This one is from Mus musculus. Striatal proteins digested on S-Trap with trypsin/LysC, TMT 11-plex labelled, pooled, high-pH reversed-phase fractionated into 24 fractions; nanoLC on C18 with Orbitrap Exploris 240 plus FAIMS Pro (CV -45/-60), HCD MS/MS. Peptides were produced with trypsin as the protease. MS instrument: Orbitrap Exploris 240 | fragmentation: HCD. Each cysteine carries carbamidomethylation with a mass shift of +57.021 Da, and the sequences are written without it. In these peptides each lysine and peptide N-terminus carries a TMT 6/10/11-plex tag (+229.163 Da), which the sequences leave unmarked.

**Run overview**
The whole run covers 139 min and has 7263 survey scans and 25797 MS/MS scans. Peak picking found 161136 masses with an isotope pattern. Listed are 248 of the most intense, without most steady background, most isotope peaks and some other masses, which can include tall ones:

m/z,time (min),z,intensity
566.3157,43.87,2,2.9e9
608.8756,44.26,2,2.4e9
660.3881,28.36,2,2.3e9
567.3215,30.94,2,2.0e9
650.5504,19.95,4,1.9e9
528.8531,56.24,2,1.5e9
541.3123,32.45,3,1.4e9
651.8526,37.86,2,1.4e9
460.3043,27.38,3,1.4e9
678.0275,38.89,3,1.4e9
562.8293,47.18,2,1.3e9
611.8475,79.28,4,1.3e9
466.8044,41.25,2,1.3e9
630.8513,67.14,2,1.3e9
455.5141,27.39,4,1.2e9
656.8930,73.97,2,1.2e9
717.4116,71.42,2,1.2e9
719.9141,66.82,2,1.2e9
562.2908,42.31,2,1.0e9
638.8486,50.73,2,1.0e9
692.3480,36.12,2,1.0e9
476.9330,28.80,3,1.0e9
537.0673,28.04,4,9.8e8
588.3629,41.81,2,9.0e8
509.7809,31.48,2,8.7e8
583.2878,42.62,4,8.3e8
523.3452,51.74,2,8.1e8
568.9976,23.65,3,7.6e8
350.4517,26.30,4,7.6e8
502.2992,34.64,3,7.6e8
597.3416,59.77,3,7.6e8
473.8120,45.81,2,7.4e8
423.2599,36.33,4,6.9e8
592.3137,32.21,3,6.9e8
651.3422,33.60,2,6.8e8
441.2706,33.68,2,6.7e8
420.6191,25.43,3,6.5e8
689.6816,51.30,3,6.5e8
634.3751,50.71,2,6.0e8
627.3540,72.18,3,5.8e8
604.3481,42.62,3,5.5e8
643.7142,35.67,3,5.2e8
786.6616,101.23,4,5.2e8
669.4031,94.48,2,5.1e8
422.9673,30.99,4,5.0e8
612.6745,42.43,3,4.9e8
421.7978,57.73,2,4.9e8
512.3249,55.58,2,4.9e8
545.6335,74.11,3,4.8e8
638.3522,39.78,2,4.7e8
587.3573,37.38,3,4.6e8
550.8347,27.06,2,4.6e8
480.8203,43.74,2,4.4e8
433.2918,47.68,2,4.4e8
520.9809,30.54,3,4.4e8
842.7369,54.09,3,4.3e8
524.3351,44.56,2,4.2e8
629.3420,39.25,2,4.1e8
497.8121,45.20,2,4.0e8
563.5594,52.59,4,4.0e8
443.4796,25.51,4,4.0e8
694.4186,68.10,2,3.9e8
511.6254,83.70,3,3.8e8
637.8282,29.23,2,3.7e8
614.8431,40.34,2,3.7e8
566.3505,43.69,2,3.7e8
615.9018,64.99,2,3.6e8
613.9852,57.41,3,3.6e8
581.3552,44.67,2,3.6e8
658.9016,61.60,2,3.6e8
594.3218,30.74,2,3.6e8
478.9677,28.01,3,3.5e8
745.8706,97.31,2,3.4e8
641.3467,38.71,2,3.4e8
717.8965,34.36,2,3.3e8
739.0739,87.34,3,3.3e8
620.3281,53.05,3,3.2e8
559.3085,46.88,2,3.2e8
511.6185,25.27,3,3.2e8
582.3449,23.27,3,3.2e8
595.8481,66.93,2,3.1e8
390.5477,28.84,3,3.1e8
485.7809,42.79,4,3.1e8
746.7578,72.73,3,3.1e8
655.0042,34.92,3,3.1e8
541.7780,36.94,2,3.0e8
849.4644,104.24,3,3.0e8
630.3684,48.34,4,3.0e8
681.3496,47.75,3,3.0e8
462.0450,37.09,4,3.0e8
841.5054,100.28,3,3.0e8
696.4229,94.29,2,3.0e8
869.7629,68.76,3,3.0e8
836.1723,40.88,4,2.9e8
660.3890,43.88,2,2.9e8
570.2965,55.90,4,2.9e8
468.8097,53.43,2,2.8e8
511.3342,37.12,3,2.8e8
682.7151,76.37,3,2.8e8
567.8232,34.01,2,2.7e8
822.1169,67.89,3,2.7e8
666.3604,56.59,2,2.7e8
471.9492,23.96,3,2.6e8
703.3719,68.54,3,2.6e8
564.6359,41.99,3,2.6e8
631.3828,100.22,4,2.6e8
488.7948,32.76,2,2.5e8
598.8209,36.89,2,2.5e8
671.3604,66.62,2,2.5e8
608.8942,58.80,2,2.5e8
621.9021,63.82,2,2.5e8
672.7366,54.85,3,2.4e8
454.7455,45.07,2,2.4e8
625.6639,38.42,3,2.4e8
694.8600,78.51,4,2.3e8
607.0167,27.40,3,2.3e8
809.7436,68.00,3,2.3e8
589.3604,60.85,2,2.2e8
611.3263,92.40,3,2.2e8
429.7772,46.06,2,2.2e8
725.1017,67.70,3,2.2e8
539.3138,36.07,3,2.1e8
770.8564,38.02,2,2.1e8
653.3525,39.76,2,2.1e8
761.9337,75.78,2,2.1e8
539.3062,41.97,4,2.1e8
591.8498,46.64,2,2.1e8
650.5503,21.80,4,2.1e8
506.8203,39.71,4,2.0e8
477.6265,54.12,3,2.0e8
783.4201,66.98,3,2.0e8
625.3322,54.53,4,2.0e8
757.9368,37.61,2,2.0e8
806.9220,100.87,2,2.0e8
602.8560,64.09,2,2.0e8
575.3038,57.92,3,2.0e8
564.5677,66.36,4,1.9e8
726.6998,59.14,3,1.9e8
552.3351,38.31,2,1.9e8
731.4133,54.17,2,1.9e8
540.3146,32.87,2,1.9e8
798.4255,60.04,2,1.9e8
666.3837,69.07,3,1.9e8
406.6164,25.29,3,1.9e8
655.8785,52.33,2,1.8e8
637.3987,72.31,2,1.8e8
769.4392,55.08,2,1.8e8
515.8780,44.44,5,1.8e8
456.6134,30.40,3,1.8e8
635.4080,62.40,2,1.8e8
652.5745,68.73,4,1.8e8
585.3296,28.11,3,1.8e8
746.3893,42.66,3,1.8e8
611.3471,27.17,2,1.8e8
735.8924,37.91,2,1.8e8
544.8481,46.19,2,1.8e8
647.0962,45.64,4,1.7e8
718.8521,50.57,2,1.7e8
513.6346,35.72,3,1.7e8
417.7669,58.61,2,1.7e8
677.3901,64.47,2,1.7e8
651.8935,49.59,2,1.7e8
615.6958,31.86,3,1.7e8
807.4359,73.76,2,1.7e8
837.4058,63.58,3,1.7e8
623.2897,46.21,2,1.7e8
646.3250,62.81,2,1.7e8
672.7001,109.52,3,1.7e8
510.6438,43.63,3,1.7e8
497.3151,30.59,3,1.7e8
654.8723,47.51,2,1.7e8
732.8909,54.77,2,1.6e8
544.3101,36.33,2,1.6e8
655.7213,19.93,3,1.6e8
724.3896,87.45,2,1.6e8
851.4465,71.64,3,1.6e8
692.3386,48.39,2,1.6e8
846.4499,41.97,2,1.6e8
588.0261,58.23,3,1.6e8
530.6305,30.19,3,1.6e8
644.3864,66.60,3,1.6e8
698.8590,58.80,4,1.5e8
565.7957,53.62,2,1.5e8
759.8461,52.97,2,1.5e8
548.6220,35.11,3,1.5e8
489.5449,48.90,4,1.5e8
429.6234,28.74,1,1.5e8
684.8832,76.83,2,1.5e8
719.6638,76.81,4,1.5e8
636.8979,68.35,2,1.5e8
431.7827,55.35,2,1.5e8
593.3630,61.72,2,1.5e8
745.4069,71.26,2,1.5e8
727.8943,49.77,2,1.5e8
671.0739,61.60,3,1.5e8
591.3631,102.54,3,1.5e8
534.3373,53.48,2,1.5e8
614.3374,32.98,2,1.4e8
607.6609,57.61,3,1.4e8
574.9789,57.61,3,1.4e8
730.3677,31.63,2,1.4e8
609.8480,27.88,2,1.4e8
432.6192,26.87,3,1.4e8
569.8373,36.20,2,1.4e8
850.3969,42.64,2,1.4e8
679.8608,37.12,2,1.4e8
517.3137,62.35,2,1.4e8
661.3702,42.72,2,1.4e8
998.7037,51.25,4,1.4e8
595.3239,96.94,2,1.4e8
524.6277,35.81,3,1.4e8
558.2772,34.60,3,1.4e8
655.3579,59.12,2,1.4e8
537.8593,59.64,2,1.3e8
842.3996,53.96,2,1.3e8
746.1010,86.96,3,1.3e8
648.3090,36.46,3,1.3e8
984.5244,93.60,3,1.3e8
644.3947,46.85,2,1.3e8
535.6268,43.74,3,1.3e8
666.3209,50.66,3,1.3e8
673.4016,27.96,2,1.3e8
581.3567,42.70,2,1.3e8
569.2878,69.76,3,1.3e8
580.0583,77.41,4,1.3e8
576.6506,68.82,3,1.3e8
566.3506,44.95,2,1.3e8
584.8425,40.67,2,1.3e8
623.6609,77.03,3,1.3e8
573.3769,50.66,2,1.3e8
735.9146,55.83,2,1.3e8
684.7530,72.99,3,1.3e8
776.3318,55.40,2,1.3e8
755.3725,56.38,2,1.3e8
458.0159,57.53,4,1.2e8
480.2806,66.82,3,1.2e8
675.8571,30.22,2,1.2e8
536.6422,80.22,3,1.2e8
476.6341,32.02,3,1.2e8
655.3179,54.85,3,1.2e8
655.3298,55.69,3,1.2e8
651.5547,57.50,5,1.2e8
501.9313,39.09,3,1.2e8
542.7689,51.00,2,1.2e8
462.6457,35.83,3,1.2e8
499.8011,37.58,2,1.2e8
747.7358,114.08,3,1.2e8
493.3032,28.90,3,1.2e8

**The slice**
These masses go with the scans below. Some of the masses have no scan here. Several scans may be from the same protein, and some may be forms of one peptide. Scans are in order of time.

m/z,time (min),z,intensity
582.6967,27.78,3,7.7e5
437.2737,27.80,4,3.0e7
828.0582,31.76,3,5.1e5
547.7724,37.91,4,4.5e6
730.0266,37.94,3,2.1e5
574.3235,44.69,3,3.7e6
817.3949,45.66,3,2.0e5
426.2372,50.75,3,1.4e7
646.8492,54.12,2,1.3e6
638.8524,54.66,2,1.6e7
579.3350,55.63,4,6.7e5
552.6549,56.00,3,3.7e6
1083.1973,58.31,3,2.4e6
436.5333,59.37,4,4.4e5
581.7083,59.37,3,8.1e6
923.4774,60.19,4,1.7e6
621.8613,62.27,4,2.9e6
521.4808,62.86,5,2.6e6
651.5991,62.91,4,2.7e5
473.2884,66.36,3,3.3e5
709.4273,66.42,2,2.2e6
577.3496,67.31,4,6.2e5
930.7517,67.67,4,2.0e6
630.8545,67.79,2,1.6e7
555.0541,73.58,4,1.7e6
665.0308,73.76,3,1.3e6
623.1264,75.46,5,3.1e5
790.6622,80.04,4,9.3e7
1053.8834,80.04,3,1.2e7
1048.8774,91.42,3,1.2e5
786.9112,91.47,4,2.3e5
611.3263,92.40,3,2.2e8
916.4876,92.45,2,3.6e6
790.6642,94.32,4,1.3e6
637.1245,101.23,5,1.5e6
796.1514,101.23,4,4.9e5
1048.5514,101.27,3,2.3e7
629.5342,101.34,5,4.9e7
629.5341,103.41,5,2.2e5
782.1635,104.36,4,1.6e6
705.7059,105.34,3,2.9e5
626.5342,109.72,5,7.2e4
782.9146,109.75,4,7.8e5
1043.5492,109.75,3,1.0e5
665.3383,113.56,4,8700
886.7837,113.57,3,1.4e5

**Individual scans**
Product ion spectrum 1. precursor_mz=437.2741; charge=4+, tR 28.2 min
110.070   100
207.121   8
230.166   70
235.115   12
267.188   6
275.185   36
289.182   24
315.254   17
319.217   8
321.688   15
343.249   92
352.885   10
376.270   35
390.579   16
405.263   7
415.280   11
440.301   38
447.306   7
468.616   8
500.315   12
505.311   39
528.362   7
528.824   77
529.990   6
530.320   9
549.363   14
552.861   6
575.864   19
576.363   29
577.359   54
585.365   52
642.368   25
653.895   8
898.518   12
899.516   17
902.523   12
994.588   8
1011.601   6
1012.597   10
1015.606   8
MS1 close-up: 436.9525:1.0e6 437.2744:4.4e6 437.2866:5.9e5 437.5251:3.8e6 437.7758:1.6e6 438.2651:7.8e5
Call: LPHLGKHEK - 0.99
From: Creatine kinase B-type (Ckb, Q04447)
Fragment ions: 110.07 = imm(H), 207.12 = internal-PH-CO, 230.17 = tag ion, 235.12 = internal-PH, 289.18 = b3++, 315.25 = a1, 321.69 = y3++, 343.25 = b1, 352.89 = y5+++, 376.27 = y1, 390.58 = y6+++, 415.28 = internal-GK, 440.30 = b2, 468.62 = y8+++, 500.32 = y4++, 505.31 = y2, 528.36 = internal-LGK, 528.82 = y5++, 549.36 = a3, 552.86 = b6++, 576.36 = y6-H2O++, 577.36 = b3, 585.37 = y6++, 642.37 = y3, 653.90 = y7++

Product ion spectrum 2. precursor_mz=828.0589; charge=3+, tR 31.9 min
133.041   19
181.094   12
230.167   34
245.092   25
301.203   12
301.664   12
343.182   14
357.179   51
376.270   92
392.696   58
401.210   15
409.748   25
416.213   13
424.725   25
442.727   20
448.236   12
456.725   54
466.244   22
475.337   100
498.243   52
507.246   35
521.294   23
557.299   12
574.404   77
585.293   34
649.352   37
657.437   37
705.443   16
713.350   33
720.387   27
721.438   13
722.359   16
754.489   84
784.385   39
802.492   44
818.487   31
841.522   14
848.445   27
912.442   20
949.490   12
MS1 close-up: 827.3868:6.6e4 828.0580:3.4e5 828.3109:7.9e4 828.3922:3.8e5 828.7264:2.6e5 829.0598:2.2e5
Call: AM(+15.99)HQAQTM(+15.99)EGCSSPMVVK - 0.55 or AM(+15.99)HQAQTMEGCSSPM(+15.99)VVK - 0.40
From: CUGBP Elav-like family member 1 (Celf1, P28659)
Fragment ions for the leading candidate: 133.04 = imm(C(cam)), 230.17 = tag ion, 301.20 = b1, 357.18 = b4++, 376.27 = y1, 392.70 = b5++, 448.24 = b2, 456.73 = b6++, 475.34 = y2, 498.24 = b7-H2O++, 507.25 = b7++, 521.29 = b3-CH4SO, 557.30 = a3, 574.40 = y3, 585.29 = b3, 649.35 = b4-CH4SO, 705.44 = y4, 713.35 = b4, 720.39 = b5-CH4SO, 784.39 = b5, 802.49 = y5, 848.45 = b6-CH4SO, 912.44 = b6, 949.49 = b7-CH4SO

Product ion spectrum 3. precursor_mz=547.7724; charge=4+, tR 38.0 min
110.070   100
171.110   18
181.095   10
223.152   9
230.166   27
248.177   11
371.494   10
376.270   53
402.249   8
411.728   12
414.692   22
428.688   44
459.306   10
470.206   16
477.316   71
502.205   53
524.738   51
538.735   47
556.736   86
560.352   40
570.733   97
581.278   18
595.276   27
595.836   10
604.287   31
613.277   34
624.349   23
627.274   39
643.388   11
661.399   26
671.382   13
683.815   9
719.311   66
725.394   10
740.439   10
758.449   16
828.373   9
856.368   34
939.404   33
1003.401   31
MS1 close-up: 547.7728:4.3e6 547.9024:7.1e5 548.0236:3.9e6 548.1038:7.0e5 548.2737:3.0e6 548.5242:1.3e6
Call: CVDDHM(+15.99)HLIPTM(+15.99)TK - 0.99
From: Protein FAM136A (Fam136a, Q9CR98)
Fragment ions: 110.07 = imm(H), 230.17 = tag ion, 376.27 = y1, 411.73 = y5++, 428.69 = b5++, 459.31 = y2-H2O, 477.32 = y2, 502.21 = b6++, 560.35 = y3-CH4SO, 570.73 = b7++, 604.29 = b3, 624.35 = y3, 627.27 = b8++, 661.40 = y4-CH4SO, 683.82 = b9++, 719.31 = b4, 725.39 = y4, 758.45 = y5-CH4SO, 828.37 = a5, 856.37 = b5, 939.40 = b6-CH4SO, 1003.40 = b6

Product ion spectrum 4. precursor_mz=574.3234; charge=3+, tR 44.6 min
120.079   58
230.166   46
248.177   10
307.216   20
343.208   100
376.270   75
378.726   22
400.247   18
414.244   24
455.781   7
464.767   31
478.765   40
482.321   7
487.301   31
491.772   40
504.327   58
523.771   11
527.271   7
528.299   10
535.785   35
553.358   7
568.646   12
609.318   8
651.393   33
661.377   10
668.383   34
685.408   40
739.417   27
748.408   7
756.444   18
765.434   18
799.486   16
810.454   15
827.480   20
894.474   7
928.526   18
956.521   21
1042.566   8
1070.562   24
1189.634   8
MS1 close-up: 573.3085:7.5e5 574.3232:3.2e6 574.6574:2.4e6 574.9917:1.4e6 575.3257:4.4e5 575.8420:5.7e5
Call: RLADAAENFQK - 0.99
From: Voltage-dependent calcium channel subunit alpha-2/delta-2 (Cacna2d2, Q6PHS9)
Fragment ions: 120.08 = imm(F), 230.17 = tag ion, 343.21 = b4++, 376.27 = y1, 378.73 = b5++, 414.24 = b6++, 478.77 = b7++, 482.32 = b2-NH3, 487.30 = y2-NH3, 504.33 = y2, 527.27 = b8-NH3++, 535.79 = b8++, 553.36 = b3-NH3, 568.65 = parent-NH3+++, 609.32 = b9++, 651.39 = y3, 668.38 = b4-NH3, 685.41 = b4, 739.42 = b5-NH3, 748.41 = y4-NH3, 756.44 = b5, 765.43 = y4, 799.49 = a6, 810.45 = b6-NH3, 827.48 = b6, 894.47 = y5, 928.53 = a7, 956.52 = b7, 1042.57 = a8, 1070.56 = b8

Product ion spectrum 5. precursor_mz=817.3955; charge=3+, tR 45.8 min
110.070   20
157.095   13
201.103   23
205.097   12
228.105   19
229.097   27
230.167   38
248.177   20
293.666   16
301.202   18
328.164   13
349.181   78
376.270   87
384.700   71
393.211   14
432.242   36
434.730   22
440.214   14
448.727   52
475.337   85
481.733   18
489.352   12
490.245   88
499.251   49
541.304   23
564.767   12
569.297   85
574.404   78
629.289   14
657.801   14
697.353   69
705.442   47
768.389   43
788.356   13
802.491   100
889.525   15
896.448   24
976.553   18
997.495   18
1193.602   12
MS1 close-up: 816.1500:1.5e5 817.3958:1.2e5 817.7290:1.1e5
Call: AMHQAQTMEGCSSPMVVK - 0.99
From: CUGBP Elav-like family member 1 (Celf1, P28659)
Fragment ions: 110.07 = imm(H), 201.10 = internal-PM-CO, 229.10 = internal-PM, 230.17 = tag ion, 301.20 = b1, 328.16 = internal-PMV, 349.18 = b4++, 376.27 = y1, 384.70 = b5++, 432.24 = b2, 440.21 = b6-NH3++, 448.73 = b6++, 475.34 = y2, 490.25 = b7-H2O++, 499.25 = b7++, 541.30 = a3, 564.77 = b8++, 569.30 = b3, 574.40 = y3, 629.29 = b9++, 657.80 = b10++, 697.35 = b4, 705.44 = y4, 768.39 = b5, 802.49 = y5, 889.53 = y6, 896.45 = b6, 976.55 = y7, 997.50 = b7, 1193.60 = y9

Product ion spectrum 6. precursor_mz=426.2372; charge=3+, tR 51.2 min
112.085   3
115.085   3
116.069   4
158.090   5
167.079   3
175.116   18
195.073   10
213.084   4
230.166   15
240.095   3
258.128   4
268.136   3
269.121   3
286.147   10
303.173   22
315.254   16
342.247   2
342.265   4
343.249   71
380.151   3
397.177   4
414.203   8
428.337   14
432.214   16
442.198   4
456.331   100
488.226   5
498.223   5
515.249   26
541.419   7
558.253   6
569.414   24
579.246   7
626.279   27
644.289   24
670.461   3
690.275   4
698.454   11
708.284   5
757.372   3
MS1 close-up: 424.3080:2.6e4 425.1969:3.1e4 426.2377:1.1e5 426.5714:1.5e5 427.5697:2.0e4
Call: LLIEM(+15.99)EQR - 0.99
From: Creatine kinase B-type (Ckb, Q04447)
Fragment ions: 112.09 = imm(R-NH3), 158.09 = y1-NH3, 175.12 = y1, 230.17 = tag ion, 286.15 = y2-NH3, 303.17 = y2, 315.25 = a1, 343.25 = b1, 414.20 = y3-H2O, 428.34 = a2, 432.21 = y3, 456.33 = b2, 515.25 = y4-CH4SO, 541.42 = a3, 569.41 = b3, 579.25 = y4, 644.29 = y5-CH4SO, 670.46 = a4, 690.28 = y5-H2O, 698.45 = b4, 708.28 = y5, 757.37 = y6-CH4SO

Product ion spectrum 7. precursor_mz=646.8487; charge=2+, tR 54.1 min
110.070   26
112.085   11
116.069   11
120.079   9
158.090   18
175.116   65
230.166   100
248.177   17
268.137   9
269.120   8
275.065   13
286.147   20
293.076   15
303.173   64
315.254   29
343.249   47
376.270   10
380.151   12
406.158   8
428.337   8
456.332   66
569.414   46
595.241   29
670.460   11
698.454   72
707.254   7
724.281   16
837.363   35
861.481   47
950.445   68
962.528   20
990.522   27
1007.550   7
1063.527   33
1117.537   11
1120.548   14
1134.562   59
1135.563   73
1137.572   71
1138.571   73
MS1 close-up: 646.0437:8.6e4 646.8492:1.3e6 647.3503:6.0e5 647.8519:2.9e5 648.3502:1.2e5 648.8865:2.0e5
Relative to scan 6, this peptide measures about 15.99 Da heavier. Shared peaks include scan 6's b1, b2, b3, b4, y1 and y2. Shifted by that mass: that scan's y4 to 595.24, y5 to 724.28.
Call: LLIEM(+31.99)EQR - 0.90
From: Creatine kinase B-type (Ckb, Q04447)
Fragment ions: 112.09 = imm(R-NH3), 158.09 = y1-NH3, 175.12 = y1, 230.17 = tag ion, 275.07 = internal-EM(+31.99)-H2O, 286.15 = y2-NH3, 293.08 = internal-EM(+31.99), 303.17 = y2, 315.25 = a1, 343.25 = b1, 406.16 = internal-IEM(+31.99), 428.34 = a2, 456.33 = b2, 569.41 = b3, 595.24 = y4, 670.46 = a4, 698.45 = b4, 707.25 = y5-NH3, 724.28 = y5, 837.36 = y6, 861.48 = b5, 950.45 = y7, 962.53 = a6, 990.52 = b6

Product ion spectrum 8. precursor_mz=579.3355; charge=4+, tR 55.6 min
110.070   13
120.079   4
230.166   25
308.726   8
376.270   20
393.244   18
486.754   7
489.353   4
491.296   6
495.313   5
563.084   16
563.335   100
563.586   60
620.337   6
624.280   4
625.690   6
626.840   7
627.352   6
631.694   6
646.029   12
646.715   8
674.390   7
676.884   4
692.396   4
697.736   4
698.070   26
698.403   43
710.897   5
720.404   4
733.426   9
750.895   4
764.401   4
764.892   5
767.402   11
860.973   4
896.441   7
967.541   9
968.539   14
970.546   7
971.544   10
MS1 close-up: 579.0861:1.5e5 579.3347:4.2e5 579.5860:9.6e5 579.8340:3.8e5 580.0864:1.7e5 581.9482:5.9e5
Call: M(+15.99)KDIVKEFEDK - 0.99
From: Arginine--tRNA ligase, cytoplasmic (Rars1, Q9D0I9)
Fragment ions: 120.08 = imm(F), 230.17 = tag ion, 376.27 = y1, 491.30 = y2, 563.34 = parent-CH4SO++++, 563.59 = parent-CH4SO++++ isotope, 620.34 = y3, 627.35 = y6++, 646.72 = y10+++, 676.88 = y7++, 733.43 = y8++, 767.40 = y4, 896.44 = y5

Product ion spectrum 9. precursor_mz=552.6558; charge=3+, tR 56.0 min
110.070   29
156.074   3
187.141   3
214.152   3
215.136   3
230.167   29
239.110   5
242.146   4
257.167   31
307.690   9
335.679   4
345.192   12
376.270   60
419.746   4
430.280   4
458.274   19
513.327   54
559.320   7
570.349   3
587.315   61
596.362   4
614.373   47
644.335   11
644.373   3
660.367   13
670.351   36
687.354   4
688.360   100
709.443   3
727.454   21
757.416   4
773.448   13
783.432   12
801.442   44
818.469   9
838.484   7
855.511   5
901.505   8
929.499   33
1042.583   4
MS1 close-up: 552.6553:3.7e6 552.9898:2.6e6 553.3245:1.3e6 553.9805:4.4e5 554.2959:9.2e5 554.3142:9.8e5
Call: DLETLQLTHK - 0.99
From: Protein Daple (Ccdc88c, Q6VGS5)
Fragment ions: 110.07 = imm(H), 187.14 = internal-TL-CO, 214.15 = internal-LQ-CO, 215.14 = internal-TL, 230.17 = tag ion, 239.11 = internal-TH, 242.15 = internal-LQ, 257.17 = y2++, 307.69 = y3++, 345.19 = b1, 376.27 = y1, 419.75 = y5-NH3++, 430.28 = a2, 458.27 = b2, 513.33 = y2, 559.32 = a3, 587.32 = b3, 596.36 = y3-H2O, 614.37 = y3, 660.37 = a4, 670.35 = b4-H2O, 688.36 = b4, 709.44 = y4-H2O, 727.45 = y4, 773.45 = a5, 783.43 = b5-H2O, 801.44 = b5, 838.48 = y5-NH3, 855.51 = y5, 901.51 = a6, 929.50 = b6, 1042.58 = b7

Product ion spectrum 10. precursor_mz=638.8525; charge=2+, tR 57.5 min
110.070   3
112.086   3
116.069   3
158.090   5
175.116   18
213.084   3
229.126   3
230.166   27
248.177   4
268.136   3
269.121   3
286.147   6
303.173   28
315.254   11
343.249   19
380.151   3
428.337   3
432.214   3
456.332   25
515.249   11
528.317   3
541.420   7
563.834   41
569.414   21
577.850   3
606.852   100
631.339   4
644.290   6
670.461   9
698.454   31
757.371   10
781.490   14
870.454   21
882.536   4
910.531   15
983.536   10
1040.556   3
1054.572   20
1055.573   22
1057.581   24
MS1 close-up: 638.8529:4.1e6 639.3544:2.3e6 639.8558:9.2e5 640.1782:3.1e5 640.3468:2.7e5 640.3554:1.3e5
The same neutral mass as scan 6, at another charge, but 6 min later. The peaks in common include scan 6's b1, b2, b3, b4, y1, y2 and y3.
Call: LLIEM(+15.99)EQR - 0.99
From: Creatine kinase B-type (Ckb, Q04447)
Fragment ions: 112.09 = imm(R-NH3), 158.09 = y1-NH3, 175.12 = y1, 230.17 = tag ion, 286.15 = y2-NH3, 303.17 = y2, 315.25 = a1, 343.25 = b1, 428.34 = a2, 432.21 = y3, 456.33 = b2, 515.25 = y4-CH4SO, 541.42 = a3, 569.41 = b3, 606.85 = parent-CH4SO++, 644.29 = y5-CH4SO, 670.46 = a4, 698.45 = b4, 757.37 = y6-CH4SO, 781.49 = b5-CH4SO, 870.45 = y7-CH4SO, 910.53 = b6-CH4SO

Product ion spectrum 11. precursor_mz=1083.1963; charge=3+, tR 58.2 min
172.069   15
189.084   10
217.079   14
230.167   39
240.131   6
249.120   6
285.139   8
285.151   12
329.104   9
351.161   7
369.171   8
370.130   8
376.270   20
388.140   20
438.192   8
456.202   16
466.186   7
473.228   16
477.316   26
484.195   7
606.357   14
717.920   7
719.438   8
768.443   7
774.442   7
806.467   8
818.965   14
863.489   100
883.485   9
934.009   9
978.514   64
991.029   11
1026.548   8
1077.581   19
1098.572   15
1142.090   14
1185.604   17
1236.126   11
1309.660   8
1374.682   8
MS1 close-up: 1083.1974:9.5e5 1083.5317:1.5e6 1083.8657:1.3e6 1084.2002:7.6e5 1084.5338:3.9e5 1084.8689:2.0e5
Call: none found

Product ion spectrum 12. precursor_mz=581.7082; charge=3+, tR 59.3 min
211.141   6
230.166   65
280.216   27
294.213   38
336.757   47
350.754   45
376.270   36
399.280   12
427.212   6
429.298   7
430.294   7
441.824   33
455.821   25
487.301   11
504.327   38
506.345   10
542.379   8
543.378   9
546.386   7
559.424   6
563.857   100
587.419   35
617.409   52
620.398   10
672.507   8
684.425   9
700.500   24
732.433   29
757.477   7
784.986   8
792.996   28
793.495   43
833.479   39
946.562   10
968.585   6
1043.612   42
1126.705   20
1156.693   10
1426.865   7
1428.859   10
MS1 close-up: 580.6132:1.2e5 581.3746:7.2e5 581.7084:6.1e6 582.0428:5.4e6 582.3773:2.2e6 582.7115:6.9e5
Call: KLPLTDLQK - 0.99
From: Amphoterin-induced protein 1 (Amigo1, Q80ZD8)
Fragment ions: 211.14 = internal-LP, 230.17 = tag ion, 294.21 = b1++, 350.75 = b2++, 376.27 = y1, 399.28 = b3++, 427.21 = internal-PLTD, 455.82 = b4++, 487.30 = y2-NH3, 504.33 = y2, 506.35 = b5++, 559.42 = a1, 563.86 = b6++, 587.42 = b1, 617.41 = y3, 620.40 = b7++, 672.51 = a2, 684.43 = b8++, 700.50 = b2, 732.43 = y4, 833.48 = y5, 946.56 = y6, 1043.61 = y7, 1126.71 = b6, 1156.69 = y8

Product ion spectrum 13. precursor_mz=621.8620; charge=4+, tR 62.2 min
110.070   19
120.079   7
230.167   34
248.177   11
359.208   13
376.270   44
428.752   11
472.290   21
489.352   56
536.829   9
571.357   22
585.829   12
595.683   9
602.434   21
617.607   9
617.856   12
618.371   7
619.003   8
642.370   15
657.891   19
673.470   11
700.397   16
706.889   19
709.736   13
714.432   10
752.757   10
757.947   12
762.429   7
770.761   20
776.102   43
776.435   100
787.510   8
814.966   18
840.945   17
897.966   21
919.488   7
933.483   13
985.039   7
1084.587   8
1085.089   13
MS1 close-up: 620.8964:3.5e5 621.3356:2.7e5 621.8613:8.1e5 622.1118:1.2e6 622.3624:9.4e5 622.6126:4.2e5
Call: ELVERNSLLERENALLK - 0.99
From: TSC22 domain family protein 2 (Tsc22d2, E9Q7M2)
Fragment ions: 230.17 = tag ion, 359.21 = b1, 376.27 = y1, 428.75 = b5++, 472.29 = b2, 489.35 = y2, 536.83 = y7++, 571.36 = b3, 585.83 = b8++, 595.68 = y13+++, 602.43 = y3, 617.61 = parent-NH3++++, 617.86 = parent-NH3++++ isotope, 642.37 = b9++, 657.89 = y9++, 673.47 = y4, 700.40 = b4, 706.89 = b10++, 714.43 = y10++, 757.95 = y11++, 787.51 = y5, 814.97 = y12++, 840.95 = b12-NH3++, 897.97 = b13-NH3++, 933.48 = b14-NH3++

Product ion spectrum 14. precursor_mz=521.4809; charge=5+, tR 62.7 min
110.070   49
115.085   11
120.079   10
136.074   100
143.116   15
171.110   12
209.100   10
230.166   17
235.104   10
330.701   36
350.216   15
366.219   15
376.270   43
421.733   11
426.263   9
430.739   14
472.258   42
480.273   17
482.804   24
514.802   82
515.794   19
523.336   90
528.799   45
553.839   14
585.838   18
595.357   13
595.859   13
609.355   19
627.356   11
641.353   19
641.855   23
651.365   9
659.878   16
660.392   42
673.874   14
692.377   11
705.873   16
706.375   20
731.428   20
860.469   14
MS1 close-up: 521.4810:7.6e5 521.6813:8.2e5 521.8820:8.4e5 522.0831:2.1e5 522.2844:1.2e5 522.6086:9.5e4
Call: VVDRPM(+15.99)LPQEYAVEAHFK - 0.99
From: ArfGAP with dual PH domains 1 (Adap1, E9PY16)
Fragment ions: 110.07 = imm(H), 120.08 = imm(F), 136.07 = imm(Y), 143.12 = internal-AV-CO, 171.11 = internal-AV, 209.10 = internal-AH, 230.17 = tag ion, 235.10 = internal-YA, 330.70 = y3++, 350.22 = b4++, 366.22 = y4++, 376.27 = y1, 421.73 = y5-H2O++, 430.74 = y5++, 472.26 = b6++, 480.27 = y6++, 515.79 = y7++, 523.34 = y2, 528.80 = b7++, 641.35 = b9++, 641.86 = b9++ isotope, 660.39 = y3, 705.87 = b10++, 706.38 = b10++ isotope, 731.43 = y4, 860.47 = y5

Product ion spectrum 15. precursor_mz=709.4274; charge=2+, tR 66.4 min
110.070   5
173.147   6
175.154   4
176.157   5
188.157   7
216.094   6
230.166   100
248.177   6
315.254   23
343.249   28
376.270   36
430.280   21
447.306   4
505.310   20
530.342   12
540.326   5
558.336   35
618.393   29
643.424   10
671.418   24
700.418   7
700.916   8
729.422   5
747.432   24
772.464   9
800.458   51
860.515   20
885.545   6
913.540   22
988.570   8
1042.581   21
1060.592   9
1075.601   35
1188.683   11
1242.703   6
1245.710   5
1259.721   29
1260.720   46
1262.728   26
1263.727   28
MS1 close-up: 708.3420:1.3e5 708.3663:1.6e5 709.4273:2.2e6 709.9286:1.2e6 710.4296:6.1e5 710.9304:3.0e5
Call: LSQLELEK - 0.99
From: Protein Daple (Ccdc88c, Q6VGS5)
Fragment ions: 216.09 = internal-SQ, 230.17 = tag ion, 315.25 = a1, 343.25 = b1, 376.27 = y1, 430.28 = b2, 505.31 = y2, 530.34 = a3, 540.33 = b3-H2O, 558.34 = b3, 618.39 = y3, 643.42 = a4, 671.42 = b4, 700.42 = parent-H2O++, 700.92 = parent-NH3++, 729.42 = y4-H2O, 747.43 = y4, 772.46 = a5, 800.46 = b5, 860.52 = y5, 885.55 = a6, 913.54 = b6, 988.57 = y6, 1042.58 = b7, 1075.60 = y7

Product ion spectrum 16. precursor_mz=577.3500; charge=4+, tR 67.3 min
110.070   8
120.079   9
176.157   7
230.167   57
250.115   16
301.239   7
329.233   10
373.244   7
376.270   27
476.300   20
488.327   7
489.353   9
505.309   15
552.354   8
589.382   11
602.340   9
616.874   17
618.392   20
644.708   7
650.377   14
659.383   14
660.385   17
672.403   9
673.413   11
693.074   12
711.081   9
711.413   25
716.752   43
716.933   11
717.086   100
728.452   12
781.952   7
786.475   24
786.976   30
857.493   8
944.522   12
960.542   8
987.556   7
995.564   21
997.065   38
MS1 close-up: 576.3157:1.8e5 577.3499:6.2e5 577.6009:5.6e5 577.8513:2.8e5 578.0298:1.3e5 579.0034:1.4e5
Call: VFLRESLEQKLEK - 0.99
From: Unconventional myosin-X (Myo10, F8VQB6)
Fragment ions: 120.08 = imm(F), 230.17 = tag ion, 301.24 = a1, 329.23 = b1, 373.24 = b4++, 376.27 = y1, 476.30 = b2, 488.33 = y4++, 505.31 = y2, 552.35 = y5++, 589.38 = b3, 602.34 = b8++, 616.87 = y6++, 618.39 = y3, 673.41 = y7++, 716.93 = y8++, 728.45 = b4-NH3, 857.49 = b5-NH3, 944.52 = b6-NH3

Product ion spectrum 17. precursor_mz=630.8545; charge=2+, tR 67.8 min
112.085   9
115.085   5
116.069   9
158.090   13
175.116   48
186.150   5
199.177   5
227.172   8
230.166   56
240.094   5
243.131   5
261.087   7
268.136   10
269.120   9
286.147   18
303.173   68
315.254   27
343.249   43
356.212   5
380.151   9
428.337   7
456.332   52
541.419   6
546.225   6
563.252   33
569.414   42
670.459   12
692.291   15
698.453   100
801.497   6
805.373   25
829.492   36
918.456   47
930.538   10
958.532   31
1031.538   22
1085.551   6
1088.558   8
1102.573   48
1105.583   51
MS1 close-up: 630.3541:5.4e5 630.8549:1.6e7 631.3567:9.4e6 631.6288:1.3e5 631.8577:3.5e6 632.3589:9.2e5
Compared with scan 6, the neutral mass is about 16.00 Da lighter. Shared peaks include that scan's b1, b2, b3, b4, y1 and y2. Shifted by that mass: scan 6's y4 to 563.25, y5 to 692.29.
Call: LLIEMEQR - 0.99
From: Creatine kinase B-type (Ckb, Q04447)
Fragment ions: 112.09 = imm(R-NH3), 158.09 = y1-NH3, 175.12 = y1, 199.18 = internal-LI-CO, 227.17 = internal-LI, 230.17 = tag ion, 243.13 = internal-IE, 261.09 = internal-EM, 286.15 = y2-NH3, 303.17 = y2, 315.25 = a1, 343.25 = b1, 356.21 = internal-LIE, 428.34 = a2, 456.33 = b2, 541.42 = a3, 546.23 = y4-NH3, 563.25 = y4, 569.41 = b3, 670.46 = a4, 692.29 = y5, 698.45 = b4, 801.50 = a5, 805.37 = y6, 829.49 = b5, 918.46 = y7, 930.54 = a6, 958.53 = b6

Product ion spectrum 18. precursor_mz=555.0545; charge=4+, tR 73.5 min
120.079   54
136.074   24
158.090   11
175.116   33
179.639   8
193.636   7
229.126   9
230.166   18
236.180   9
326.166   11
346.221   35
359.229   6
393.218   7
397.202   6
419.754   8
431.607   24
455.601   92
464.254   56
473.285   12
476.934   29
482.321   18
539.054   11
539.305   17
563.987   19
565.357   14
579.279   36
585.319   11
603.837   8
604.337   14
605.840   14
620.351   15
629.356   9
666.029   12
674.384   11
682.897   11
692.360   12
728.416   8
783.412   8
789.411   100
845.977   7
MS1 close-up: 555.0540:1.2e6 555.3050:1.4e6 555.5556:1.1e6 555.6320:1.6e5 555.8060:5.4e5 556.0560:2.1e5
Call: RLM(+15.99)YFKDPLDAFAR - 0.99
From: ArfGAP with dual PH domains 1 (Adap1, E9PY16)
Fragment ions: 120.08 = imm(F), 136.07 = imm(Y), 158.09 = y1-NH3, 175.12 = y1, 193.64 = b1++, 229.13 = y2-NH3, 230.17 = tag ion, 326.17 = internal-DPL, 393.22 = y3, 397.20 = internal-PLDA, 464.25 = y4, 473.29 = internal-KD, 476.93 = b7+++, 482.32 = b2-NH3, 539.05 = parent-CH4SO++++, 539.31 = parent-CH4SO++++ isotope, 579.28 = y5, 585.32 = b10+++, 620.35 = internal-FKD, 629.36 = b3-NH3, 692.36 = y6, 783.41 = internal-YFKD, 789.41 = y7

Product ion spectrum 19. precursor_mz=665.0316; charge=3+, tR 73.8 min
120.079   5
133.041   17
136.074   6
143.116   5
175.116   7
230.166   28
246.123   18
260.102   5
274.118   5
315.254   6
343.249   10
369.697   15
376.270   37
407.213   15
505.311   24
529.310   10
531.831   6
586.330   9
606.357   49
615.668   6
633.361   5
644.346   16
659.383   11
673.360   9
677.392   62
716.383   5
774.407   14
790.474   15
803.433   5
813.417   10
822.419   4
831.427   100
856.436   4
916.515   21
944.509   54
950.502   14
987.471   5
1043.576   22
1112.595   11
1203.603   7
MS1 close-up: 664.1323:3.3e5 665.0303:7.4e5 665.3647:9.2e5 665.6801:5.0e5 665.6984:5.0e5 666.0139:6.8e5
Call: IGEGSTGIVCIATEK - 0.99
From: Serine/threonine-protein kinase PAK 5 (Pak5, Q8C015)
Fragment ions: 133.04 = imm(C(cam)), 230.17 = tag ion, 246.12 = internal-CI-CO, 260.10 = internal-VC, 274.12 = internal-CI, 315.25 = a1, 343.25 = b1, 376.27 = y1, 505.31 = y2, 529.31 = b3, 586.33 = b4, 606.36 = y3, 659.38 = y4-H2O, 673.36 = b5, 677.39 = y4, 774.41 = b6, 790.47 = y5, 803.43 = a7, 813.42 = b7-H2O, 831.43 = b7, 916.52 = a8, 944.51 = b8, 950.50 = y6, 1043.58 = b9, 1203.60 = b10

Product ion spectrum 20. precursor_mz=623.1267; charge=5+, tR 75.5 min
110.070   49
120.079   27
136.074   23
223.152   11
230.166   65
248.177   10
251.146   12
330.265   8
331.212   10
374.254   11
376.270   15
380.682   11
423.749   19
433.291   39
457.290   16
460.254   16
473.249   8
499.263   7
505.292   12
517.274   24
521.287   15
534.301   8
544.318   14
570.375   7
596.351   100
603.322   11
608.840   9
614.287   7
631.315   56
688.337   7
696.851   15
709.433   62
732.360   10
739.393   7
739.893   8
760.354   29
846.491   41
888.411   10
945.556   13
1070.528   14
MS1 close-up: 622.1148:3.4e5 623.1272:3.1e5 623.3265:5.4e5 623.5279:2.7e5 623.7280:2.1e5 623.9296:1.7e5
Call: TEGNEQM(+15.99)KLENFEAAVHLYGK - 0.99
From: Small glutamine-rich tetratricopeptide repeat-containing protein alpha (Sgta, Q8BJU0)
Fragment ions: 110.07 = imm(H), 120.08 = imm(F), 136.07 = imm(Y), 223.15 = internal-HL-CO, 230.17 = tag ion, 251.15 = internal-HL, 331.21 = b1, 376.27 = y1, 423.75 = y5++, 433.29 = y2, 460.25 = b2, 499.26 = b3-H2O, 505.29 = internal-M(+15.99)K, 517.27 = b3, 544.32 = y8++, 596.35 = y3, 603.32 = a4, 608.84 = y9++, 614.29 = b4-NH3, 631.32 = b4, 688.34 = b8-NH3++, 696.85 = b8++, 709.43 = y4, 732.36 = a5, 739.39 = y11++, 739.89 = y11++ isotope, 760.35 = b5, 846.49 = y5, 888.41 = b6, 945.56 = y6

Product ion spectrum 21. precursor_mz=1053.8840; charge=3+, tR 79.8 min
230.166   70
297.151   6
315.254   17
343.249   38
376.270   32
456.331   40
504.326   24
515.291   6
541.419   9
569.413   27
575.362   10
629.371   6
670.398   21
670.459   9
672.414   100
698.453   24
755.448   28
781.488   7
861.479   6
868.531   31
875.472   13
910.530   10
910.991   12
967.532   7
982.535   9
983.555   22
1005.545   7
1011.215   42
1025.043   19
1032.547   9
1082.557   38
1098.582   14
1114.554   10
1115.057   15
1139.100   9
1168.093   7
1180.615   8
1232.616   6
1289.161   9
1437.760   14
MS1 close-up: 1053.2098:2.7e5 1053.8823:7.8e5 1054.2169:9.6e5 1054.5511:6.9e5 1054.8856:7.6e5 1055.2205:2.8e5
Against scan 10, this peptide measures about 1882.94 Da heavier. The peaks in common include scan 10's b1, b2, b3 and b4.
Call: LLIEM(+15.99)EQRLEQGQAIDDLM(+15.99)PAQK - 0.90
From: Creatine kinase B-type (Ckb, Q04447)
Fragment ions: 230.17 = tag ion, 297.15 = internal-PAQ, 315.25 = a1, 343.25 = b1, 376.27 = y1, 456.33 = b2, 504.33 = y2, 541.42 = a3, 569.41 = b3, 575.36 = y3, 670.46 = a4, 672.41 = y4, 698.45 = b4, 755.45 = y5-CH4SO, 781.49 = b5-CH4SO, 868.53 = y6-CH4SO, 910.53 = b6-CH4SO, 983.56 = y7-CH4SO, 1032.55 = parent-CH4SO+++, 1098.58 = y8-CH4SO, 1114.55 = b17++, 1115.06 = b17++ isotope

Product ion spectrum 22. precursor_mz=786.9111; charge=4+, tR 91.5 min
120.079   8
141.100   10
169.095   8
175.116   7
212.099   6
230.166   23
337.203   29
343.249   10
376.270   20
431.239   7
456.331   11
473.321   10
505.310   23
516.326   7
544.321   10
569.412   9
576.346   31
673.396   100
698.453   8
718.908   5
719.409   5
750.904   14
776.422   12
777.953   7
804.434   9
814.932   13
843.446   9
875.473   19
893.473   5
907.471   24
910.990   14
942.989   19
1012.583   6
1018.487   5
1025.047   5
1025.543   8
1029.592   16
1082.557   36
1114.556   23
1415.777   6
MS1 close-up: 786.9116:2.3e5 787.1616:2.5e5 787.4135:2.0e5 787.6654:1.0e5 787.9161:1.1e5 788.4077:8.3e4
Compared with scan 21, this peptide measures about 15.01 Da lighter. Recurring here: scan 21's b1, b2, b3, b4, b17++ and y1.
Call: LLIEM(+15.99)EQRLEQGQAIDDLMPAQ(+0.98)K - 0.99
From: Creatine kinase B-type (Ckb, Q04447)
Fragment ions: 141.10 = internal-PA-CO, 169.10 = internal-PA, 230.17 = tag ion, 337.20 = y4++, 343.25 = b1, 376.27 = y1, 456.33 = b2, 505.31 = y2, 569.41 = b3, 576.35 = y3, 673.40 = y4, 698.45 = b4, 750.90 = b10++, 804.43 = y5, 814.93 = b11++, 843.45 = b12++, 907.47 = b13++, 942.99 = b14++, 1114.56 = b17++

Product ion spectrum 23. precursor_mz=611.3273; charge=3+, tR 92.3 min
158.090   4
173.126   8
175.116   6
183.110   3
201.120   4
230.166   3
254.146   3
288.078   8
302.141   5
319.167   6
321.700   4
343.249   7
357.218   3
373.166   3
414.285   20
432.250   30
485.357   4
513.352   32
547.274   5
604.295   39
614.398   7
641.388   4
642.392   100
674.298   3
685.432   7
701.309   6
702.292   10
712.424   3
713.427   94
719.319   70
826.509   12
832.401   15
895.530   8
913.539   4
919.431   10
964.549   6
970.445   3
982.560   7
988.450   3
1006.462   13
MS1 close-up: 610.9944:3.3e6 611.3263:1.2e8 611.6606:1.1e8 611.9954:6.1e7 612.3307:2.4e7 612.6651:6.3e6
Call: LAVEALSSLDGDLSGR - 0.99
From: Creatine kinase B-type (Ckb, Q04447)
Fragment ions: 158.09 = y1-NH3, 173.13 = internal-LS-CO, 175.12 = y1, 183.11 = internal-LS-H2O, 201.12 = internal-LS, 230.17 = tag ion, 288.08 = internal-DGD, 302.14 = y3-NH3, 319.17 = y3, 343.25 = b1, 373.17 = internal-SLDG, 414.29 = b2, 432.25 = y4, 485.36 = a3, 513.35 = b3, 547.27 = y5, 604.30 = y6, 614.40 = a4, 642.39 = b4, 685.43 = a5, 701.31 = y7-H2O, 702.29 = y7-NH3, 713.43 = b5, 719.32 = y7, 826.51 = b6, 832.40 = y8, 895.53 = b7-H2O, 913.54 = b7, 919.43 = y9, 982.56 = b8-H2O, 988.45 = y10-H2O, 1006.46 = y10

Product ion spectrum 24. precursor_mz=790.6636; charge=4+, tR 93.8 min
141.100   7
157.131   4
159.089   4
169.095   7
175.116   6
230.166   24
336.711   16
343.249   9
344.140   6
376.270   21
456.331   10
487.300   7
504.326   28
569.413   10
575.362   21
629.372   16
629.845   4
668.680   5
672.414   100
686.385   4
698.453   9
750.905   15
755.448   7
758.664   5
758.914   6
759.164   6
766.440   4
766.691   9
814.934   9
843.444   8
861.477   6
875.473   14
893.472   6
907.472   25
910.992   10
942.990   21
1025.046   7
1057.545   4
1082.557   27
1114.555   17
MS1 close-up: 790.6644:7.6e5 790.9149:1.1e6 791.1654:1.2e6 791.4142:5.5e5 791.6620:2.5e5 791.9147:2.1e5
Same neutral mass as scan 21, in a different charge state, but 14 min later. The peaks in common include that scan's b2, b3, b4, b17++, y1, y2, y3 and y4.
Call: LLIEM(+15.99)EQRLEQGQAIDDLM(+15.99)PAQK - 0.99
From: Creatine kinase B-type (Ckb, Q04447)
Fragment ions: 141.10 = internal-PA-CO, 169.10 = internal-PA, 230.17 = tag ion, 336.71 = y4++, 343.25 = b1, 344.14 = internal-IDD, 376.27 = y1, 456.33 = b2, 487.30 = y2-NH3, 504.33 = y2, 569.41 = b3, 575.36 = y3, 629.85 = b8++, 672.41 = y4, 686.39 = b9++, 698.45 = b4, 750.91 = b10++, 755.45 = y5-CH4SO, 814.93 = b11++, 843.44 = b12++, 907.47 = b13++, 942.99 = b14++, 1114.56 = b17++

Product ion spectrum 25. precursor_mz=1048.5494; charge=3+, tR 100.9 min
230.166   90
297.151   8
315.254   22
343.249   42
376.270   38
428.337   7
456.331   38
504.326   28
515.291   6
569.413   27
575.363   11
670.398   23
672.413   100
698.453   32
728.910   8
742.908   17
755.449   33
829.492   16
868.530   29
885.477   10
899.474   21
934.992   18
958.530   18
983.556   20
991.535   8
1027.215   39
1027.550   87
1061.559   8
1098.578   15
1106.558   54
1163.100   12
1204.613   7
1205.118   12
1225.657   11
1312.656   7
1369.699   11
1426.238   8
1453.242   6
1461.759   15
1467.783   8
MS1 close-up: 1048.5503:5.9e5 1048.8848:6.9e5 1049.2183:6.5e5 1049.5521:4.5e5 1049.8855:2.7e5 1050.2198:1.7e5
Compared with scan 24, this peptide measures about 16.00 Da lighter. Recurring here: scan 24's b1, b2, b3, b4, y1, y2, y3 and y4. Shifted by that mass, divided by the ion's charge: scan 24's b10++ to 742.91, b13++ to 899.47, b14++ to 934.99, b17++ to 1106.56.
Call: LLIEMEQRLEQGQAIDDLM(+15.99)PAQK - 0.99
From: Creatine kinase B-type (Ckb, Q04447)
Fragment ions: 230.17 = tag ion, 297.15 = internal-PAQ, 315.25 = a1, 343.25 = b1, 376.27 = y1, 428.34 = a2, 456.33 = b2, 504.33 = y2, 569.41 = b3, 575.36 = y3, 672.41 = y4, 698.45 = b4, 742.91 = b10++, 755.45 = y5-CH4SO, 829.49 = b5, 868.53 = y6-CH4SO, 899.47 = b13++, 934.99 = b14++, 958.53 = b6, 983.56 = y7-CH4SO, 991.54 = b15++, 1027.22 = parent-CH4SO+++, 1027.55 = parent-CH4SO+++ isotope, 1098.58 = y8-CH4SO, 1106.56 = b17++, 1163.10 = b18++, 1225.66 = b8-NH3, 1467.78 = b10-NH3

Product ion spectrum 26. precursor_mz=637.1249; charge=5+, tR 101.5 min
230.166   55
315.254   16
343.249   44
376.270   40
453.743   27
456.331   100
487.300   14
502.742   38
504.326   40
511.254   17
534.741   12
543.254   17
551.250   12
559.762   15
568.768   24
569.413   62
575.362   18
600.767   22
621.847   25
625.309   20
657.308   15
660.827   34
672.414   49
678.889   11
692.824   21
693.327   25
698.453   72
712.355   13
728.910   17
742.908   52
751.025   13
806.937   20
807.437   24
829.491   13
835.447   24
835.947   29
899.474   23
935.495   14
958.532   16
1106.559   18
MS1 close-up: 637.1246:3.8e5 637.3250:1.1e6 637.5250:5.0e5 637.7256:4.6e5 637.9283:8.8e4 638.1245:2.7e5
Relative to scan 21, the neutral mass is about 21.96 Da heavier. Recurring here: scan 21's b1, b2, b3, b4, y1, y2, y3 and y4.
Call: LLIEMEQRLEQGQAIDDLM(+15.99)PAQK with a calcium ion in place of two protons (+37.947 Da); the site is not settled - 0.90
From: Creatine kinase B-type (Ckb, Q04447)
Fragment ions: 230.17 = tag ion, 315.25 = a1, 343.25 = b1, 376.27 = y1, 456.33 = b2, 487.30 = y2-NH3, 504.33 = y2, 511.25 = y7-CH4SO++, 534.74 = y7-NH3++, 543.25 = y7++, 568.77 = y8-CH4SO++, 569.41 = b3, 575.36 = y3, 600.77 = y8++, 621.85 = b8++, 625.31 = y9-CH4SO++, 657.31 = y9++, 660.83 = y10-CH4SO++, 672.41 = y4, 692.82 = y10++, 693.33 = y10++ isotope, 698.45 = b4, 742.91 = b10++, 806.94 = b11++, 807.44 = b11++ isotope, 829.49 = b5, 835.45 = b12++, 835.95 = b12++ isotope, 899.47 = b13++, 958.53 = b6

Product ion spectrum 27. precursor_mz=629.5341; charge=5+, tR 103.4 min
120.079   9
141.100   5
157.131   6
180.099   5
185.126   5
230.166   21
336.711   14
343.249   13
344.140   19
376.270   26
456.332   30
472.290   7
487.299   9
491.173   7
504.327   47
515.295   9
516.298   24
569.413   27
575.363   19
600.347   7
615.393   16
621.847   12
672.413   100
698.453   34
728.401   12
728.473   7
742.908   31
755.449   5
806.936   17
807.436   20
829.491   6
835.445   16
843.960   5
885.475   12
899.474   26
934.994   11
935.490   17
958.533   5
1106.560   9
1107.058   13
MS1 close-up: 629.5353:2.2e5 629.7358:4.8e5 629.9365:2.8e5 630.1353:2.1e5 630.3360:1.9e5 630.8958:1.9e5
Same neutral mass as scan 25, at another charge, but 2 min later. The peaks in common include scan 25's b10++, b13++, b14++, b17++, y1, y2, y3 and y4.
Call: LLIEMEQRLEQGQAIDDLM(+15.99)PAQK - 0.99
From: Creatine kinase B-type (Ckb, Q04447)
Fragment ions: 157.13 = internal-AI-CO, 185.13 = internal-AI, 230.17 = tag ion, 336.71 = y4++, 343.25 = b1, 344.14 = internal-IDD, 376.27 = y1, 456.33 = b2, 487.30 = y2-NH3, 491.17 = internal-DDLM(+15.99), 504.33 = y2, 569.41 = b3, 575.36 = y3, 621.85 = b8++, 672.41 = y4, 698.45 = b4, 742.91 = b10++, 755.45 = y5-CH4SO, 806.94 = b11++, 807.44 = b11++ isotope, 829.49 = b5, 835.45 = b12++, 899.47 = b13++, 934.99 = b14++, 935.49 = b14++ isotope, 958.53 = b6, 1106.56 = b17++, 1107.06 = b17++ isotope

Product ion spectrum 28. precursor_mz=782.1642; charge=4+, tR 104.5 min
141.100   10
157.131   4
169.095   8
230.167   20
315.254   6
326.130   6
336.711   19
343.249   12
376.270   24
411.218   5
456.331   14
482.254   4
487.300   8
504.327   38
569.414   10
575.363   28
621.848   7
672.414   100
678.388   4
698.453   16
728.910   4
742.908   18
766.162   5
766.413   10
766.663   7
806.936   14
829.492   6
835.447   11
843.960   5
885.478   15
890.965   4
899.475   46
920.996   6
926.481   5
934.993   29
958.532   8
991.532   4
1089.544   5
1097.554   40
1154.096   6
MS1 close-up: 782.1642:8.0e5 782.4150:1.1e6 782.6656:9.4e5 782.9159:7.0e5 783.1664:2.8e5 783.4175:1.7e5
Call: LLIEMEQRLEQGQAIDD(-18.01)LM(+15.99)PAQK - 0.45 or LLIEMEQRLEQGQAID(-18.01)DLM(+15.99)PAQK - 0.45
From: Creatine kinase B-type (Ckb, Q04447)
Fragment ions for the leading candidate: 141.10 = internal-PA-CO, 169.10 = internal-PA, 230.17 = tag ion, 315.25 = a1, 326.13 = internal-IDD(-18.01), 336.71 = y4++, 343.25 = b1, 376.27 = y1, 456.33 = b2, 487.30 = y2-NH3, 504.33 = y2, 569.41 = b3, 575.36 = y3, 621.85 = b8++, 672.41 = y4, 678.39 = b9++, 698.45 = b4, 742.91 = b10++, 766.16 = parent-CH4SO++++, 766.41 = parent-CH4SO++++ isotope, 766.66 = parent-CH4SO++++ 2nd isotope, 806.94 = b11++, 829.49 = b5, 835.45 = b12++, 890.97 = b13-NH3++, 899.48 = b13++, 926.48 = b14-NH3++, 934.99 = b14++, 958.53 = b6, 991.53 = b15++, 1097.55 = b17++, 1154.10 = b18++

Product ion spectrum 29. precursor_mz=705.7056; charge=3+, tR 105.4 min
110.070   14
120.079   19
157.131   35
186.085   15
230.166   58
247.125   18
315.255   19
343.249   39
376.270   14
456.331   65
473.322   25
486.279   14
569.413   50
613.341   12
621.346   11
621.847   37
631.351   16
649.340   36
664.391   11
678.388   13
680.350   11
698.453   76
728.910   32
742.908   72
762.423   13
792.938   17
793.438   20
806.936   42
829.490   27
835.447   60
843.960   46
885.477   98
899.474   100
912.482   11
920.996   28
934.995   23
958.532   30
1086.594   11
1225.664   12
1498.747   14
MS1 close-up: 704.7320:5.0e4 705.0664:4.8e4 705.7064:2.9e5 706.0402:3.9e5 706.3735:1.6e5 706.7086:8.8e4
Compared with scan 17, the neutral mass is about 854.40 Da heavier. Shared peaks include that scan's b1, b2, b3, b4, b5 and b6.
Call: LLIEMEQRLEQGQAID - 0.99
From: Creatine kinase B-type (Ckb, Q04447)
Fragment ions: 186.09 = internal-QG, 230.17 = tag ion, 247.13 = y2, 315.26 = a1, 343.25 = b1, 456.33 = b2, 569.41 = b3, 621.85 = b8++, 678.39 = b9++, 698.45 = b4, 742.91 = b10++, 806.94 = b11++, 829.49 = b5, 835.45 = b12++, 899.47 = b13++, 935.00 = b14++, 958.53 = b6, 1086.59 = b7, 1225.66 = b8-NH3

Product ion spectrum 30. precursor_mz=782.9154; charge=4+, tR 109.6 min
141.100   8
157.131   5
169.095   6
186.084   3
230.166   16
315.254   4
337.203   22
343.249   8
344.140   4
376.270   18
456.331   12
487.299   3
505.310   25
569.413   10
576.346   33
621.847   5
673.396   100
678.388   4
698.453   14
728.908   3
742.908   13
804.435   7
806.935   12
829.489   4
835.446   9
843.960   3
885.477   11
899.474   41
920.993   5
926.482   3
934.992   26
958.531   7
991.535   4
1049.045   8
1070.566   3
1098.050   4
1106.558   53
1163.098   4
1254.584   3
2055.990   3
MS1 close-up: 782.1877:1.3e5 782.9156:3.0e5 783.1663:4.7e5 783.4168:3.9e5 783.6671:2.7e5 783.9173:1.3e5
Compared with scan 22, this peptide measures about 15.98 Da lighter. Shared peaks include scan 22's b3, b4, y1, y2, y3, y4, y4++ and y5. Moved by the same mass, divided by the ion's charge: that scan's b10++ to 742.91, b11++ to 806.94, b12++ to 835.45, b13++ to 899.47, b14++ to 934.99.
Call: LLIEMEQRLEQGQAIDDLMPAQ(+0.98)K - 0.99
From: Creatine kinase B-type (Ckb, Q04447)
Fragment ions: 141.10 = internal-PA-CO, 169.10 = internal-PA, 186.08 = internal-QG, 230.17 = tag ion, 315.25 = a1, 337.20 = y4++, 343.25 = b1, 344.14 = internal-IDD, 376.27 = y1, 456.33 = b2, 487.30 = y2-H2O, 505.31 = y2, 569.41 = b3, 576.35 = y3, 621.85 = b8++, 673.40 = y4, 678.39 = b9++, 698.45 = b4, 742.91 = b10++, 804.44 = y5, 806.94 = b11++, 829.49 = b5, 835.45 = b12++, 899.47 = b13++, 926.48 = b14-NH3++, 934.99 = b14++, 958.53 = b6, 991.54 = b15++, 1049.05 = b16++, 1098.05 = b17-NH3++, 1106.56 = b17++, 1163.10 = b18++

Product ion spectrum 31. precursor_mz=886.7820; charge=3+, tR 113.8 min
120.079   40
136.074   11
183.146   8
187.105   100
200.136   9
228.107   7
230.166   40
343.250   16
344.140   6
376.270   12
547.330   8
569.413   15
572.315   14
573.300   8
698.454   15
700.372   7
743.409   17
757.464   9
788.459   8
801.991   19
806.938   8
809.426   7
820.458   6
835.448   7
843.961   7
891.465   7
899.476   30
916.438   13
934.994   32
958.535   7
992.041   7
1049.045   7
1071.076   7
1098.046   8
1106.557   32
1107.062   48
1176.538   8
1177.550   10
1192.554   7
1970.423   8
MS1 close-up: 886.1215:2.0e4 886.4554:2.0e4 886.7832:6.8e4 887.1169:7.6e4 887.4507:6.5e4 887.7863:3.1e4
Relative to scan 25, this peptide measures about 485.30 Da lighter. The peaks in common include that scan's b1, b3, b4, b6, b13++, b14++ and b17++. Moved by the same mass: scan 25's y4 to 187.11 (y2 here).
Call: LLIEMEQRLEQGQAIDDLM(+15.99)PA - 0.99
From: Creatine kinase B-type (Ckb, Q04447)
Fragment ions: 187.11 = y2, 230.17 = tag ion, 343.25 = b1, 344.14 = internal-IDD, 569.41 = b3, 698.45 = b4, 806.94 = b11++, 835.45 = b12++, 899.48 = b13++, 934.99 = b14++, 958.54 = b6, 1049.05 = b16++, 1098.05 = b17-NH3++, 1106.56 = b17++, 1107.06 = b17++ isotope

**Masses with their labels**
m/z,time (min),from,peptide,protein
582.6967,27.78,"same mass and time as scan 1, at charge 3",LPHLGKHEK,Ckb
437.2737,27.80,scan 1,LPHLGKHEK,Ckb
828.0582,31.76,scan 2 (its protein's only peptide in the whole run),AM(+15.99)HQAQTM(+15.99)EGCSSPMVVK (site uncertain),Celf1 (rests on one peptide)
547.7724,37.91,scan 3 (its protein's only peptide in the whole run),CVDDHM(+15.99)HLIPTM(+15.99)TK,Fam136a (rests on one peptide)
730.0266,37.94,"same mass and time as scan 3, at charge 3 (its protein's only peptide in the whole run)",CVDDHM(+15.99)HLIPTM(+15.99)TK,Fam136a (rests on one peptide)
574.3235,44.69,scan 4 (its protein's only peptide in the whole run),RLADAAENFQK,Cacna2d2 (rests on one peptide)
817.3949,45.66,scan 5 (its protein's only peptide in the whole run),AMHQAQTMEGCSSPMVVK,Celf1 (rests on one peptide)
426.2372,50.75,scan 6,LLIEM(+15.99)EQR,Ckb
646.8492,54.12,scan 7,LLIEM(+31.99)EQR,Ckb
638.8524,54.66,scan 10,LLIEM(+15.99)EQR,Ckb
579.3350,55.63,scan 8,M(+15.99)KDIVKEFEDK,Rars1
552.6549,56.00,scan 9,DLETLQLTHK,Ccdc88c
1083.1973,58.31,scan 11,unlabelled,-
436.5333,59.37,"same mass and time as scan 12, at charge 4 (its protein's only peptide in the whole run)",KLPLTDLQK,Amigo1 (rests on one peptide)
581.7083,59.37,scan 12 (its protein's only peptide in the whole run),KLPLTDLQK,Amigo1 (rests on one peptide)
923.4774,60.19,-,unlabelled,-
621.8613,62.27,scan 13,ELVERNSLLERENALLK,Tsc22d2
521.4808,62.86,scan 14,VVDRPM(+15.99)LPQEYAVEAHFK,Adap1
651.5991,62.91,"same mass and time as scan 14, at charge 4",VVDRPM(+15.99)LPQEYAVEAHFK,Adap1
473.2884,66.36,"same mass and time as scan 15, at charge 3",LSQLELEK,Ccdc88c
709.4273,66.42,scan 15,LSQLELEK,Ccdc88c
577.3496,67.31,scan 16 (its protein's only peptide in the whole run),VFLRESLEQKLEK,Myo10 (rests on one peptide)
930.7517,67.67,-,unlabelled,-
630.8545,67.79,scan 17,LLIEMEQR,Ckb
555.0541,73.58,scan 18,RLM(+15.99)YFKDPLDAFAR,Adap1
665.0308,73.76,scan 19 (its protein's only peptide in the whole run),IGEGSTGIVCIATEK,Pak5 (rests on one peptide)
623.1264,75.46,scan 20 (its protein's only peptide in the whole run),TEGNEQM(+15.99)KLENFEAAVHLYGK,Sgta (rests on one peptide)
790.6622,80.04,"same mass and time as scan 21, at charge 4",LLIEM(+15.99)EQRLEQGQAIDDLM(+15.99)PAQK,Ckb
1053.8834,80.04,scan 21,LLIEM(+15.99)EQRLEQGQAIDDLM(+15.99)PAQK,Ckb
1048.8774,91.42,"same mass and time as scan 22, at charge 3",LLIEM(+15.99)EQRLEQGQAIDDLMPAQ(+0.98)K,Ckb
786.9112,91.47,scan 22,LLIEM(+15.99)EQRLEQGQAIDDLMPAQ(+0.98)K,Ckb
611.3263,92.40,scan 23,LAVEALSSLDGDLSGR,Ckb
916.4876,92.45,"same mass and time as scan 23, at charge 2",LAVEALSSLDGDLSGR,Ckb
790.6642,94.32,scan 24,LLIEM(+15.99)EQRLEQGQAIDDLM(+15.99)PAQK,Ckb
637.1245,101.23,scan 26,"LLIEMEQRLEQGQAIDDLM(+15.99)PAQK and a calcium ion in place of two protons (+37.947 Da), position not fixed by the fragments",Ckb
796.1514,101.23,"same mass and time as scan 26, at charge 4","LLIEMEQRLEQGQAIDDLM(+15.99)PAQK, carrying a calcium ion in place of two protons (+37.947 Da) at an undetermined site",Ckb
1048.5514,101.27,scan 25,LLIEMEQRLEQGQAIDDLM(+15.99)PAQK,Ckb
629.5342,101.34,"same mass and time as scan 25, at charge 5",LLIEMEQRLEQGQAIDDLM(+15.99)PAQK,Ckb
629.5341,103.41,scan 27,LLIEMEQRLEQGQAIDDLM(+15.99)PAQK,Ckb
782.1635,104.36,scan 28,LLIEMEQRLEQGQAIDD(-18.01)LM(+15.99)PAQK (site uncertain),Ckb
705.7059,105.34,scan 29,LLIEMEQRLEQGQAID,Ckb
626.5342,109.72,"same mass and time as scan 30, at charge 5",LLIEMEQRLEQGQAIDDLMPAQ(+0.98)K,Ckb
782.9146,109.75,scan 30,LLIEMEQRLEQGQAIDDLMPAQ(+0.98)K,Ckb
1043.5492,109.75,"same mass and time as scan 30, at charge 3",LLIEMEQRLEQGQAIDDLMPAQ(+0.98)K,Ckb
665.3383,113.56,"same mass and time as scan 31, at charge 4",LLIEMEQRLEQGQAIDDLM(+15.99)PA,Ckb
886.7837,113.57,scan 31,LLIEMEQRLEQGQAIDDLM(+15.99)PA,Ckb

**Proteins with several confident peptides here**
- Scans 1, 6, 7, 10, 17, 21, 22, 23, 24, 25, 26, 27, 28, 29, 30 and 31: 6 peptides of Creatine kinase B-type (Ckb, Q04447). These scans cover residues 157-172, 299-307 and 359-381 of its 381 residues.
- Scans 9 and 15: 2 peptides of Protein Daple (Ccdc88c, Q6VGS5). These scans cover residues 603-610 and 799-808 of its 2009 residues.
- Scans 14 and 18: 2 peptides of ArfGAP with dual PH domains 1 (Adap1, E9PY16). These scans cover residues 281-294 and 354-371 of its 374 residues.